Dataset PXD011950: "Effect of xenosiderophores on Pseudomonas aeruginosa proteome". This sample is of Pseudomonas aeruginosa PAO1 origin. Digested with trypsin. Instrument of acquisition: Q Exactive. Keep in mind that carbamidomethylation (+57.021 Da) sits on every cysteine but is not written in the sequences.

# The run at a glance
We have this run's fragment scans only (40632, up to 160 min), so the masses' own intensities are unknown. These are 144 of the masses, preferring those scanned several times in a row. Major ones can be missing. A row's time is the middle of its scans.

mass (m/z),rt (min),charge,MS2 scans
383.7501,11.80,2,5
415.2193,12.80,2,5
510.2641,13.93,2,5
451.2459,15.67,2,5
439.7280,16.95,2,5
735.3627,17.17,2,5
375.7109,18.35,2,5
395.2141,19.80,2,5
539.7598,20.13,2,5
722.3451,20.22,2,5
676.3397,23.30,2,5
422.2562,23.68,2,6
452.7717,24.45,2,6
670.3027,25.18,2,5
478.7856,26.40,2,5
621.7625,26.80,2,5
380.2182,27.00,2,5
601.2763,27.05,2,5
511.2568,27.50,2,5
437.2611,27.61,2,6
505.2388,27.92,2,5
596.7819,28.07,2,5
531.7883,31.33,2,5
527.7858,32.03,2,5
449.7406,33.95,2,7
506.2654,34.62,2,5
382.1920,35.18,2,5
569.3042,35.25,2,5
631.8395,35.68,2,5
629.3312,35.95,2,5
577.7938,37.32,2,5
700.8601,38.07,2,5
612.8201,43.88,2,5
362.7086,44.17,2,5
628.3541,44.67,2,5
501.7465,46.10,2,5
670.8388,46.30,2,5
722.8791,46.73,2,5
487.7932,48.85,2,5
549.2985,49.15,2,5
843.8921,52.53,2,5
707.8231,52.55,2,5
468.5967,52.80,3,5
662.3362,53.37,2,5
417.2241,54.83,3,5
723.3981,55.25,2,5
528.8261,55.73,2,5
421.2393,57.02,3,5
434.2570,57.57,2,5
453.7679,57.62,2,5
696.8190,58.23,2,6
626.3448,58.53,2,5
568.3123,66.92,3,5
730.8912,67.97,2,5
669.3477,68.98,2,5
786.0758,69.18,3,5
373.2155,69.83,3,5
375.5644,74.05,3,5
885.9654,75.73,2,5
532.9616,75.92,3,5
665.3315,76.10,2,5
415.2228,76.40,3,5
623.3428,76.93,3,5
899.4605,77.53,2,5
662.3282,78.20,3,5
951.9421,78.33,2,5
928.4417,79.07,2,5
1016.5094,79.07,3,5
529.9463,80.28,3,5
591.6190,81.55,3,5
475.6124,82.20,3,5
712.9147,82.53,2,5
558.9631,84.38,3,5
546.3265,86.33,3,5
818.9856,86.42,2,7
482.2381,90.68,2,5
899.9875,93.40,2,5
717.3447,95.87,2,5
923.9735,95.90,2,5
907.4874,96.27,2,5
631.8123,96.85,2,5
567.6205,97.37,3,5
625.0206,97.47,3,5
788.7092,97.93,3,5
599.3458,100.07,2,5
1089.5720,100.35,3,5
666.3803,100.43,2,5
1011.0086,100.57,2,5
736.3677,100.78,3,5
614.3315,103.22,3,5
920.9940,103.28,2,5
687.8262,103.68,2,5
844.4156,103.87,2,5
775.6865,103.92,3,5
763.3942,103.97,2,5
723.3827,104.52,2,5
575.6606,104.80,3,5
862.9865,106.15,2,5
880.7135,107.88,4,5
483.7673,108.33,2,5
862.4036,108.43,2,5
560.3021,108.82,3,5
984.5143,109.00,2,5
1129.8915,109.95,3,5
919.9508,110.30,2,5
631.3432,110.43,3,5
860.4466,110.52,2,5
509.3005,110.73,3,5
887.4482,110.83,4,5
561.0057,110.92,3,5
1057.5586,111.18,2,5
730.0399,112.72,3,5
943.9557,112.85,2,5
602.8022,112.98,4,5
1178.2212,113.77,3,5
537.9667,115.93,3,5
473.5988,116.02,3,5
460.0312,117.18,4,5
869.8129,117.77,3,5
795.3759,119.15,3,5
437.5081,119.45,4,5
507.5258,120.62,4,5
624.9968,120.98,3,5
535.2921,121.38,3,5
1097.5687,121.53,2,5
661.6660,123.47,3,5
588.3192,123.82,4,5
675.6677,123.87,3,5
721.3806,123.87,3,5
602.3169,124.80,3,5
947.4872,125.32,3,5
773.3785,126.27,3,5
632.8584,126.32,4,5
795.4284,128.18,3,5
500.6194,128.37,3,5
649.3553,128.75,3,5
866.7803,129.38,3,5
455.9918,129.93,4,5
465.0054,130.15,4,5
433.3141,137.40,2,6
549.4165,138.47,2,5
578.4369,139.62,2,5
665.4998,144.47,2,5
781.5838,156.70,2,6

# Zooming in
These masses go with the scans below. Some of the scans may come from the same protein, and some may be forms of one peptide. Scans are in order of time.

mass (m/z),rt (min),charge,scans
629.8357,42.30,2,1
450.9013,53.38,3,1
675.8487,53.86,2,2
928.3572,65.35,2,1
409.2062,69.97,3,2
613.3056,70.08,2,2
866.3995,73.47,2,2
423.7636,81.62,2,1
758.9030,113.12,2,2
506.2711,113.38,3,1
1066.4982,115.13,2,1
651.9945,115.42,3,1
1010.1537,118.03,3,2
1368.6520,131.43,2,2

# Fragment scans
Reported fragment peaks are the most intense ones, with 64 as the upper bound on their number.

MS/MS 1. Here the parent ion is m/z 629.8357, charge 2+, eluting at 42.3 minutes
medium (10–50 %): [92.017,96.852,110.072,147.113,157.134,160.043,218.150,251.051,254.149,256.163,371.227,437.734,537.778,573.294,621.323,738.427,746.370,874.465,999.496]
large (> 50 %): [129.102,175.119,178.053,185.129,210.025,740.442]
Assignment: LAAEKAAEEAQK
ID confidence: very likely, 95%
Fragment annotation: y(1) = 147.113, y(7) = 746.370, y(8) = 874.465, y(8)^2+ = 437.734, y(10)^2+ = 537.778, y(11)^2+ = 573.294, b(2) = 185.129, b(3) = 256.163, y(1)-18 = 129.102, a(2) = 157.134, prec-17^2+ = 621.323

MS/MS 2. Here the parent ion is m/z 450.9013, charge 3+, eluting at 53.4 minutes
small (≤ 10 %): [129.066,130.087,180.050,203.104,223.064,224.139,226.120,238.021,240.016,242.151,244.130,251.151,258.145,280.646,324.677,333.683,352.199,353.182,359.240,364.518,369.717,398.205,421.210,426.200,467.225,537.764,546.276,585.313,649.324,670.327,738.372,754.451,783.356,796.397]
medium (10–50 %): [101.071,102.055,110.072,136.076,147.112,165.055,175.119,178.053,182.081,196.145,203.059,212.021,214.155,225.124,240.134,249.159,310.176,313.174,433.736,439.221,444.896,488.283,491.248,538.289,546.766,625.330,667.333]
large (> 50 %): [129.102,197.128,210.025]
Assignment: QLQDKAEVEKY
ID confidence: near certain, 99%
Fragment annotation: y(1) = 182.081, y(2) = 310.176, y(3) = 439.221, y(4) = 538.289, y(5) = 667.333, y(6) = 738.372, y(7)^2+ = 433.736, y(8)^2+ = 491.248, b(2) = 242.151, b(10)^2+ = 585.313, y(3)-18 = 421.210, y(5)-18 = 649.324, y(9)-18^2+ = 546.276, y(9)-17^2+ = 546.766, b(2)-18 = 224.139, b(2)-17 = 225.124, b(3)-18 = 352.199, b(3)-17 = 353.182, b(4)-18 = 467.225, b(6)-18^2+ = 333.683, b(7)-17 = 796.397, b(7)-18^2+ = 398.205, a(1) = 101.071, a(2) = 214.155, prec-18^3+ = 444.896, E immonium = 102.055, Y immonium = 136.076

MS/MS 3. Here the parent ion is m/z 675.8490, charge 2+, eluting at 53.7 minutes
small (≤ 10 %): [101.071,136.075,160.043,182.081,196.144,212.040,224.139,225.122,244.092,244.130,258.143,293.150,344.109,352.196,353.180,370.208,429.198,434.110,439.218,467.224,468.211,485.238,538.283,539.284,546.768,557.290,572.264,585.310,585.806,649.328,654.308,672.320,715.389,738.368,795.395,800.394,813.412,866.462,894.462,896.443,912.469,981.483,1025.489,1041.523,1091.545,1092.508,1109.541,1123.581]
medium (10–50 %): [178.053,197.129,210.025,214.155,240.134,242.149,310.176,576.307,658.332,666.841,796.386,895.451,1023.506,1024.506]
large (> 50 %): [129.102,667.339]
The same neutral mass as scan 2, at another charge and at about the same time. Recurring here: scan 2's b(2), b(10)^2+, y(1), y(2), y(3), y(4), y(5) and y(6).
Assignment: QLQDKAEVEKY
ID confidence: near certain, 99%
Fragment annotation: y(1) = 182.081, y(2) = 310.176, y(3) = 439.218, y(4) = 538.283, y(5) = 667.339, y(6) = 738.368, y(7) = 866.462, y(8) = 981.483, y(9) = 1109.541, b(2) = 242.149, b(3) = 370.208, b(4) = 485.238, b(7) = 813.412, b(8) = 912.469, b(9) = 1041.523, b(10)^2+ = 585.310, y(2)-17 = 293.150, y(5)-18 = 649.328, y(9)-18 = 1091.545, y(9)-17 = 1092.508, y(9)-17^2+ = 546.768, b(2)-18 = 224.139, b(2)-17 = 225.122, b(3)-18 = 352.196, b(3)-17 = 353.180, b(4)-18 = 467.224, b(4)-17 = 468.211, b(7)-18 = 795.395, b(7)-17 = 796.386, b(8)-18 = 894.462, b(8)-17 = 895.451, b(9)-18 = 1023.506, b(9)-17 = 1024.506, b(10)-18^2+ = 576.307, a(1) = 101.071, a(2) = 214.155, prec-18^2+ = 666.841, internal EK-18 = 240.134, internal QD = 244.092, internal DK = 244.130, internal EK = 258.143, internal AEVE = 429.198, Y immonium = 136.075

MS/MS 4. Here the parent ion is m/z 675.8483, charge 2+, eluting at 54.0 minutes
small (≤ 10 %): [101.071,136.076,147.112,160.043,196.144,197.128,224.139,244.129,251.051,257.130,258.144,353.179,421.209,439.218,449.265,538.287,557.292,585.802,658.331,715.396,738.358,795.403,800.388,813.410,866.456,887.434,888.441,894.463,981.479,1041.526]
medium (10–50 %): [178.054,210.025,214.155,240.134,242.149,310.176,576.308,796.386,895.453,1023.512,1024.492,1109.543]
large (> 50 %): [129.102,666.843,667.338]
Same neutral mass as scan 2, at another charge. Shared peaks include scan 2's b(2), y(2), y(3), y(4), y(5) and y(6).
Assignment: QLQDKAEVEKY
ID confidence: near certain, 99%
Fragment annotation: y(2) = 310.176, y(3) = 439.218, y(4) = 538.287, y(5) = 667.338, y(6) = 738.358, y(7) = 866.456, y(8) = 981.479, y(9) = 1109.543, b(2) = 242.149, b(7) = 813.410, b(9) = 1041.526, y(3)-18 = 421.209, b(2)-18 = 224.139, b(3)-17 = 353.179, b(7)-18 = 795.403, b(7)-17 = 796.386, b(8)-18 = 894.463, b(8)-17 = 895.453, b(9)-18 = 1023.512, b(9)-17 = 1024.492, b(10)-18^2+ = 576.308, a(1) = 101.071, a(2) = 214.155, prec-18^2+ = 666.843, internal EK-18 = 240.134, internal DK = 244.129, internal EK = 258.144, Y immonium = 136.076

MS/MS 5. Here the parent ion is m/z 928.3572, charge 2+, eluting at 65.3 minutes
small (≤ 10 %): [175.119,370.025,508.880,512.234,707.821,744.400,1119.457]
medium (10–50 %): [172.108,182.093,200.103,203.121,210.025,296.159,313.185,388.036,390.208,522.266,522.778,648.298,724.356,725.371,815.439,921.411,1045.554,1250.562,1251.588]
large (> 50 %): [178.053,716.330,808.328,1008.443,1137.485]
Assignment: unknown

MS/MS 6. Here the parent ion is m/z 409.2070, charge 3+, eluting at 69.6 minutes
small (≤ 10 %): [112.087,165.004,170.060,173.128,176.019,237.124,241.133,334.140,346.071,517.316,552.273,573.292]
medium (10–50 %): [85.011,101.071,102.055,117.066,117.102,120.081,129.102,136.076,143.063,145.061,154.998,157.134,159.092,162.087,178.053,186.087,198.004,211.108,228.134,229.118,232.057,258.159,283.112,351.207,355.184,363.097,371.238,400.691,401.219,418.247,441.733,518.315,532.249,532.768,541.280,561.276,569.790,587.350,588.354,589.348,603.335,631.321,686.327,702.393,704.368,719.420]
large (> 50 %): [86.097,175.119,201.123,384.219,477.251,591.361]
Assignment: SGQADFAAFRR
ID confidence: near certain, 99%
Fragment annotation: y(1) = 175.119, y(6)^2+ = 384.219, y(7)^2+ = 441.733, y(8)^2+ = 477.251, y(9)^2+ = 541.280, y(10)^2+ = 569.790, b(2) = 145.061, y(5)-17 = 603.335, y(9)-17^2+ = 532.768, y(10)-17^2+ = 561.276, a(2) = 117.066, internal ADF = 334.140, Q immonium = 101.071, R-17 immonium = 112.087, F immonium = 120.081

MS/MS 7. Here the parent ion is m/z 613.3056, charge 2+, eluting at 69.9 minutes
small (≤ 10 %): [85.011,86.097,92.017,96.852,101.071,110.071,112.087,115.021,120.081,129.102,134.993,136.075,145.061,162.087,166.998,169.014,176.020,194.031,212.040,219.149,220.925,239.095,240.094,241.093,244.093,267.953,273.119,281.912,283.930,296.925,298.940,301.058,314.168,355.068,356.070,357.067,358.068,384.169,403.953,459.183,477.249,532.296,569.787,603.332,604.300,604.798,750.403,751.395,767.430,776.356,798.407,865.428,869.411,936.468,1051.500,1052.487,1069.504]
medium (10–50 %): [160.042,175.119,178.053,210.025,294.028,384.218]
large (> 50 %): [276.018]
The same neutral mass as scan 6, at another charge and at about the same time. Shared peaks include that scan's b(2), y(1), y(6)^2+, y(8)^2+ and y(10)^2+.
Assignment: SGQADFAAFRR
ID confidence: near certain, 98%
Fragment annotation: y(1) = 175.119, y(6) = 767.430, y(6)^2+ = 384.218, y(8)^2+ = 477.249, y(10)^2+ = 569.787, b(2) = 145.061, b(3) = 273.119, b(5) = 459.183, b(10) = 1051.500, y(4)-17 = 532.296, y(5)-17 = 603.332, y(6)-17 = 750.403, y(7)-17 = 865.428, y(8)-17 = 936.468, prec-18^2+ = 604.300, prec-17^2+ = 604.798, Q immonium = 101.071, R-17 immonium = 112.087, F immonium = 120.081

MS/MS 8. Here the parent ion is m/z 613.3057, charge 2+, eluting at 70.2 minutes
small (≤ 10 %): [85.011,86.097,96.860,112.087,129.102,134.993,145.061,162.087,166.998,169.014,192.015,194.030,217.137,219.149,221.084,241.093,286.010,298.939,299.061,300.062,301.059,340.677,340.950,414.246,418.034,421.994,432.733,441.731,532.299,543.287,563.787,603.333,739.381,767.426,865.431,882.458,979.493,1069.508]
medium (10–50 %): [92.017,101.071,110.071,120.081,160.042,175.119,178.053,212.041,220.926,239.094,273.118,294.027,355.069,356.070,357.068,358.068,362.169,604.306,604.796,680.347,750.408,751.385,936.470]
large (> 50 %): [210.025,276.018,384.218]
The same precursor as scan 7 and at about the same time. Shared peaks include scan 7's b(2), b(3), y(1), y(6) and y(6)^2+.
Assignment: SGQADFAAFRR
ID confidence: near certain, 99%
Fragment annotation: y(1) = 175.119, y(6) = 767.426, y(6)^2+ = 384.218, y(7) = 882.458, y(7)^2+ = 441.731, b(2) = 145.061, b(3) = 273.118, y(4)-17 = 532.299, y(5)-17 = 603.333, y(6)-17 = 750.408, y(7)-17 = 865.431, y(7)-18^2+ = 432.733, y(8)-17 = 936.470, prec-18^2+ = 604.306, prec-17^2+ = 604.796, Q immonium = 101.071, R-17 immonium = 112.087, F immonium = 120.081

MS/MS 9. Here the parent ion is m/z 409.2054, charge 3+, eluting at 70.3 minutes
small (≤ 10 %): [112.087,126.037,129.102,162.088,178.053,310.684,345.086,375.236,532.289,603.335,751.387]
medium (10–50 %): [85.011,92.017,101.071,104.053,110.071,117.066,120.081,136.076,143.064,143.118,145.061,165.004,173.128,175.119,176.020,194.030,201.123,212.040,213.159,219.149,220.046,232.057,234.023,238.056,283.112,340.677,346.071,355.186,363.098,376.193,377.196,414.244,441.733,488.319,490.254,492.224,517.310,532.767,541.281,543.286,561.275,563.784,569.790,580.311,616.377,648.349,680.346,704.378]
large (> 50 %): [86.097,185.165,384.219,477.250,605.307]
The same neutral mass as scan 7, in a different charge state and at about the same time. Recurring here: scan 7's b(2), y(1), y(6)^2+, y(8)^2+ and y(10)^2+.
Assignment: SGQADFAAFRR
ID confidence: very likely, 90%
Fragment annotation: y(1) = 175.119, y(5)^2+ = 310.684, y(6)^2+ = 384.219, y(7)^2+ = 441.733, y(8)^2+ = 477.250, y(9)^2+ = 541.281, y(10)^2+ = 569.790, b(2) = 145.061, y(5)-17 = 603.335, y(9)-17^2+ = 532.767, y(10)-17^2+ = 561.275, a(2) = 117.066, Q immonium = 101.071, R-17 immonium = 112.087, F immonium = 120.081
Probable second peptide in the scan: VFDLAHEAPAR, charge 3, m/z 409.22; its peaks: y(4) = 414.244, y(5) = 543.286, y(6) = 680.346, y(7) = 751.387

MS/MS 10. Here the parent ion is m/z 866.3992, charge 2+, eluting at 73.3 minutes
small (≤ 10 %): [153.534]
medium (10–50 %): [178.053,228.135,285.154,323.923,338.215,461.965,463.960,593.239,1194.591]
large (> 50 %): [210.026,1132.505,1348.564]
Assignment: LNGVSEPEEAISDDEK
ID confidence: very likely, 90%
Fragment annotation: y(5) = 593.239, y(10) = 1132.505, y(12) = 1348.564, b(2) = 228.135, b(3) = 285.154

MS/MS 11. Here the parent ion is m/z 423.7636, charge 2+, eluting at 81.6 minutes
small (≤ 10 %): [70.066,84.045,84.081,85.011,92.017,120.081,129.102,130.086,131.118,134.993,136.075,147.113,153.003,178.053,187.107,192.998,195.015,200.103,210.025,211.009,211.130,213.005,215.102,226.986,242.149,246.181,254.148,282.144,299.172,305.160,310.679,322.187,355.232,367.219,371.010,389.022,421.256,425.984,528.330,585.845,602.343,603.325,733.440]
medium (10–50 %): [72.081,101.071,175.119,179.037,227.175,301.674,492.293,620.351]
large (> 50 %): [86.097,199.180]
Assignment: LLQAVFR
ID confidence: near certain, 99%
Fragment annotation: y(1) = 175.119, y(2) = 322.187, y(3) = 421.256, y(4) = 492.293, y(5) = 620.351, y(5)^2+ = 310.679, y(6) = 733.440, y(6)^2+ = 367.219, b(2) = 227.175, b(3) = 355.232, y(2)-17 = 305.160, y(5)-17 = 603.325, a(2) = 199.180, internal QA = 200.103, internal LQ = 242.149, internal QAV = 299.172, V immonium = 72.081, Q-17 immonium = 84.045, L/I immonium = 86.097, Q immonium = 101.071, F immonium = 120.081

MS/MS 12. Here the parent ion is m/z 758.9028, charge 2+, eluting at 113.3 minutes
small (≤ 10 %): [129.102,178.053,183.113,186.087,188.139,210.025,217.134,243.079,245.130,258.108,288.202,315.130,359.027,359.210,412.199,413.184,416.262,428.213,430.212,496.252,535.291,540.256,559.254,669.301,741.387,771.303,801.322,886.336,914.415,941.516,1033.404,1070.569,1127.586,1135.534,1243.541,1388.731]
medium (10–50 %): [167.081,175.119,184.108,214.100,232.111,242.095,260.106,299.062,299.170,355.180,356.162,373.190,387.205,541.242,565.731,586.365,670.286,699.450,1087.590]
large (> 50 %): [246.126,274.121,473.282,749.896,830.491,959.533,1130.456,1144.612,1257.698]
Assignment: QMLGQEMLIGQLR
ID confidence: near certain, 99%
Fragment annotation: y(1) = 175.119, y(2) = 288.202, y(3) = 416.262, y(4) = 473.282, y(5) = 586.365, y(6) = 699.450, y(7) = 830.491, y(8) = 959.533, y(9) = 1087.590, y(10) = 1144.612, y(11) = 1257.698, y(12) = 1388.731, b(2) = 260.106, b(3) = 373.190, b(4) = 430.212, y(8)-18 = 941.516, y(9)-17 = 1070.569, y(9)-18^2+ = 535.291, y(10)-17 = 1127.586, b(2)-18 = 242.095, b(2)-17 = 243.079, b(3)-18 = 355.180, b(3)-17 = 356.162, b(4)-18 = 412.199, b(4)-17 = 413.184, b(5)-18 = 540.256, b(5)-17 = 541.242, b(6)-18 = 669.301, b(6)-17 = 670.286, b(7)-17 = 801.322, b(8)-17 = 914.415, a(2) = 232.111, prec-18^2+ = 749.896, internal GQ = 186.087, internal ML = 245.130, internal QE = 258.108, internal LGQ = 299.170, internal GQE = 315.130, internal LGQE = 428.213

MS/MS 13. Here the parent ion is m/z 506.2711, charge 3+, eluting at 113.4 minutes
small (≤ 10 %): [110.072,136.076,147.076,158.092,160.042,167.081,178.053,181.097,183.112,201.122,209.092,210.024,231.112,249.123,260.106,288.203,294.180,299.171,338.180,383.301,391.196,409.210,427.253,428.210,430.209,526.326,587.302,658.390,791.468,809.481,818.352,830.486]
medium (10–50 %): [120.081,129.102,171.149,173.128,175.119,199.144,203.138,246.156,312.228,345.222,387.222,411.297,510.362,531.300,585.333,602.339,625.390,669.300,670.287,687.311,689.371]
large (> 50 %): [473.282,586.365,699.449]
The same neutral mass as scan 12, in a different charge state and at about the same time. Recurring here: scan 12's b(2), b(4), y(1), y(2), y(4), y(5), y(6) and y(7).
Assignment: QMLGQEMLIGQLR
ID confidence: near certain, 99%
Fragment annotation: y(1) = 175.119, y(2) = 288.203, y(4) = 473.282, y(5) = 586.365, y(6) = 699.449, y(7) = 830.486, b(2) = 260.106, b(4) = 430.209, b(6) = 687.311, b(7) = 818.352, y(1)-17 = 158.092, b(6)-18 = 669.300, b(6)-17 = 670.287, internal LGQ = 299.171, internal LGQE = 428.210

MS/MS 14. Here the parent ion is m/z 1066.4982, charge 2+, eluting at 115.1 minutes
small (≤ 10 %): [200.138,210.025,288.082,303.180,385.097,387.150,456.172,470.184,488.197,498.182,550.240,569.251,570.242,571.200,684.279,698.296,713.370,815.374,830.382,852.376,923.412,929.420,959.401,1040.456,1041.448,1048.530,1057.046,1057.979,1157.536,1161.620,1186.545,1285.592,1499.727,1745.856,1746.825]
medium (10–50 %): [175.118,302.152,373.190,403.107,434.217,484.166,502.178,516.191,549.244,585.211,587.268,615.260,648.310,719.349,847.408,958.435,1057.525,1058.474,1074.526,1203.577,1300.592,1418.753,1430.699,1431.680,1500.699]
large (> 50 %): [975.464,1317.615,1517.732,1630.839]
Assignment: VN[Deamidated]GDDISLNEVQQAVDMQR
ID confidence: near certain, 98%
Fragment annotation: y(1) = 175.118, y(2) = 303.180, y(3) = 434.217, y(4) = 549.244, y(5) = 648.310, y(6) = 719.349, y(7) = 847.408, y(8) = 975.464, y(9) = 1074.526, y(10) = 1203.577, y(11) = 1317.615, y(12) = 1430.699, y(13) = 1517.732, y(14) = 1630.839, y(15) = 1745.856, b(4) = 387.150, b(5) = 502.178, b(6) = 615.260, b(8) = 815.374, b(9) = 929.420, b(10) = 1058.474, b(11) = 1157.536, b(12) = 1285.592, y(7)-17 = 830.382, y(8)-17 = 958.435, y(10)-17 = 1186.545, y(11)-17 = 1300.592, y(13)-18 = 1499.727, y(13)-17 = 1500.699, b(5)-18 = 484.166, b(7)-18 = 684.279, b(10)-18 = 1040.456, b(10)-17 = 1041.448, a(6) = 587.268, prec-17^2+ = 1057.979, internal N[Deamidated]GD = 288.082, internal N[Deamidated]GDD = 403.107

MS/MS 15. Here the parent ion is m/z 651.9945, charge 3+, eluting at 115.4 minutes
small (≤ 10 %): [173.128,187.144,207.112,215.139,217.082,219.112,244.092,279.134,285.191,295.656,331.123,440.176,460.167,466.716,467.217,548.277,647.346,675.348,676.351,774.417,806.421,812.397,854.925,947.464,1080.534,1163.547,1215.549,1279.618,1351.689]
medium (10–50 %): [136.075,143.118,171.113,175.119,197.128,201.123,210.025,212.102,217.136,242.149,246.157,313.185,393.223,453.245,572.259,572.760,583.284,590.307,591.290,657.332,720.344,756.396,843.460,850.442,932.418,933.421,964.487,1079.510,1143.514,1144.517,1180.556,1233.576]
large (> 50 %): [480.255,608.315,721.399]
Assignment: AGLAGTGFVTDNELQSFAR
ID confidence: near certain, 99%
Fragment annotation: y(1) = 175.119, y(2) = 246.157, y(3) = 393.223, y(4) = 480.255, y(5) = 608.315, y(6) = 721.399, y(7) = 850.442, y(8) = 964.487, y(9) = 1079.510, y(10) = 1180.556, y(11) = 1279.618, b(3) = 242.149, b(4) = 313.185, b(8) = 675.348, b(9) = 774.417, b(13) = 1233.576, y(5)-18 = 590.307, y(5)-17 = 591.290, y(5)-18^2+ = 295.656, y(8)-17 = 947.464, y(10)-17 = 1163.547, y(15)-18^2+ = 812.397, b(6)-18 = 453.245, b(8)-18 = 657.332, b(9)-18 = 756.396, b(13)-18 = 1215.549, a(4) = 285.191, a(8) = 647.346, internal GL-28 = 143.118, internal GL = 171.113, internal VT-28 = 173.128, internal VT = 201.123, internal TD = 217.082, internal FA = 219.112, internal NE = 244.092, internal TDN = 331.123, internal TDNE = 460.167

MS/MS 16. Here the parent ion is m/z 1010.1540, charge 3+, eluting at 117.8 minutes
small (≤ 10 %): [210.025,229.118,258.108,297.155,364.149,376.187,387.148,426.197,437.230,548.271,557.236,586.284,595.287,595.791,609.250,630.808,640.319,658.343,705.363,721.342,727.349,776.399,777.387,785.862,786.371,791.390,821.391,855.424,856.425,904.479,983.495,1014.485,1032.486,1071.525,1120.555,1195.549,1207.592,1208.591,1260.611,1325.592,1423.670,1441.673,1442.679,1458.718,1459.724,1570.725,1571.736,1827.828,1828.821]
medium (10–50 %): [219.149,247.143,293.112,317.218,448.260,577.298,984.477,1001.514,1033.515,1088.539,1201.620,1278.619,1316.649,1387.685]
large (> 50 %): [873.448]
Assignment: FVEATKDLESSAYEAADLSQPAQEMGLK
ID confidence: near certain, 99%
Fragment annotation: y(3) = 317.218, y(4) = 448.260, y(5) = 577.298, y(6) = 705.363, y(7) = 776.399, y(8) = 873.448, y(8)^2+ = 437.230, y(9) = 1001.514, y(10) = 1088.539, y(11) = 1201.620, y(12) = 1316.649, y(13) = 1387.685, y(14) = 1458.718, b(2) = 247.143, b(3) = 376.187, b(5) = 548.271, b(7) = 791.390, b(8) = 904.479, b(9) = 1033.515, b(10) = 1120.555, b(11) = 1207.592, b(12) = 1278.619, b(13) = 1441.673, b(13)^2+ = 721.342, b(14) = 1570.725, b(14)^2+ = 785.862, b(15)^2+ = 821.391, b(17) = 1827.828, b(19)^2+ = 1014.485, y(8)-18 = 855.424, y(8)-17 = 856.425, y(9)-18 = 983.495, y(9)-17 = 984.477, y(10)-17 = 1071.525, b(6)-18 = 658.343, b(11)-18^2+ = 595.287, b(11)-17^2+ = 595.791, b(12)-18 = 1260.611, b(12)-18^2+ = 630.808, b(13)-18 = 1423.670, a(2) = 219.149, internal VE = 229.118, internal QE = 258.108, internal YE = 293.112, internal QPA = 297.155, internal AYE = 364.149, internal EAAD = 387.148, internal PAQE = 426.197, internal PAQEM = 557.236, b(14)^2+ isotope = 786.371, b(13) isotope = 1442.679, y(14) isotope = 1459.724, b(14) isotope = 1571.736, b(17) isotope = 1828.821

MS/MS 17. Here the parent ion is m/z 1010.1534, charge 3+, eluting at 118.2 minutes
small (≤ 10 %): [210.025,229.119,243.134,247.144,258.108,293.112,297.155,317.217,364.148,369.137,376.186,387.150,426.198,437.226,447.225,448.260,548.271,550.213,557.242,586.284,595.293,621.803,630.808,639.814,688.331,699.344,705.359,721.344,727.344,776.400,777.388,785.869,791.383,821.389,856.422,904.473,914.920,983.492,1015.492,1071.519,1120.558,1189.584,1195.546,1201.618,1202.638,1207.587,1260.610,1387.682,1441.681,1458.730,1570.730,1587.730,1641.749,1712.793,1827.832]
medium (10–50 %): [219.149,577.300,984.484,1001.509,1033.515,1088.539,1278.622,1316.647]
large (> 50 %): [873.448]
Same precursor as scan 16 and at about the same time. Shared peaks include that scan's y(8), y(8)^2+, y(9), y(10), y(11), y(12), y(13) and y(14).
Assignment: FVEATKDLESSAYEAADLSQPAQEMGLK
ID confidence: near certain, 99%
Fragment annotation: y(3) = 317.217, y(4) = 448.260, y(5) = 577.300, y(6) = 705.359, y(7) = 776.400, y(8) = 873.448, y(8)^2+ = 437.226, y(9) = 1001.509, y(10) = 1088.539, y(11) = 1201.618, y(12) = 1316.647, y(13) = 1387.682, y(14) = 1458.730, b(2) = 247.144, b(3) = 376.186, b(4) = 447.225, b(5) = 548.271, b(7) = 791.383, b(8) = 904.473, b(9) = 1033.515, b(10) = 1120.558, b(11) = 1207.587, b(12) = 1278.622, b(12)^2+ = 639.814, b(13) = 1441.681, b(13)^2+ = 721.344, b(14) = 1570.730, b(14)^2+ = 785.869, b(15) = 1641.749, b(15)^2+ = 821.389, b(16) = 1712.793, b(17) = 1827.832, y(6)-17 = 688.331, y(8)-17 = 856.422, y(9)-18 = 983.492, y(9)-17 = 984.484, y(10)-17 = 1071.519, b(9)-18 = 1015.492, b(11)-18 = 1189.584, b(11)-18^2+ = 595.293, b(12)-18 = 1260.610, b(12)-18^2+ = 630.808, a(2) = 219.149, internal VE = 229.119, internal LE = 243.134, internal QE = 258.108, internal YE = 293.112, internal QPA = 297.155, internal AYE = 364.148, internal EAAD = 387.150, internal PAQE = 426.198, internal PAQEM = 557.242

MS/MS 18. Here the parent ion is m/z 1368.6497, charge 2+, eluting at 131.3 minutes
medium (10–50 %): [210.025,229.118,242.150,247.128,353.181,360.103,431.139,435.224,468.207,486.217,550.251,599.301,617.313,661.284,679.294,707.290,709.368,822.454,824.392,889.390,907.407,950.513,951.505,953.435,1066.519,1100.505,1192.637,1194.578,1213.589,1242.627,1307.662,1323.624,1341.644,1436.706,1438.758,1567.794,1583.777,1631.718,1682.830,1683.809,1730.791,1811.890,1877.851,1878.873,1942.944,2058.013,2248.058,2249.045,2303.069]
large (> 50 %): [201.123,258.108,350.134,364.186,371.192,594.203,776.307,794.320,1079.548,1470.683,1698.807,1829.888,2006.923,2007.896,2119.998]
Assignment: unassigned

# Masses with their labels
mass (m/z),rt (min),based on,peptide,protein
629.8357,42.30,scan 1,LAAEKAAEEAQK,ppiD
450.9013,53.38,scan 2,QLQDKAEVEKY,ppiD
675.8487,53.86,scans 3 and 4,QLQDKAEVEKY,ppiD
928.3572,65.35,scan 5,unlabelled,-
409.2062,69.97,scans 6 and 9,SGQADFAAFRR,ppiD
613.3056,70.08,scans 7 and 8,SGQADFAAFRR,ppiD
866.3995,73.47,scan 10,LNGVSEPEEAISDDEK,ppiD
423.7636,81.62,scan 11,LLQAVFR,ppiD
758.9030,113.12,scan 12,QMLGQEMLIGQLR,ppiD
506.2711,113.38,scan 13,QMLGQEMLIGQLR,ppiD
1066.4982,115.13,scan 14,VN[Deamidated]GDDISLNEVQQAVDMQR,ppiD
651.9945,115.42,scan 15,AGLAGTGFVTDNELQSFAR,ppiD
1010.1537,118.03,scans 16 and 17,FVEATKDLESSAYEAADLSQPAQEMGLK,ppiD
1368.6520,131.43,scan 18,unlabelled,-

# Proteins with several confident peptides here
- Scans 1, 2, 3, 4, 6, 7, 8, 9, 10, 11, 12, 13, 14, 15, 16 and 17: 9 peptides of Periplasmic chaperone PpiD (ppiD, Q9I2T8). These scans cover residues 46-64, 152-183, 390-417, 491-502, 541-547, 574-589 and 600-621 of its 621 residues.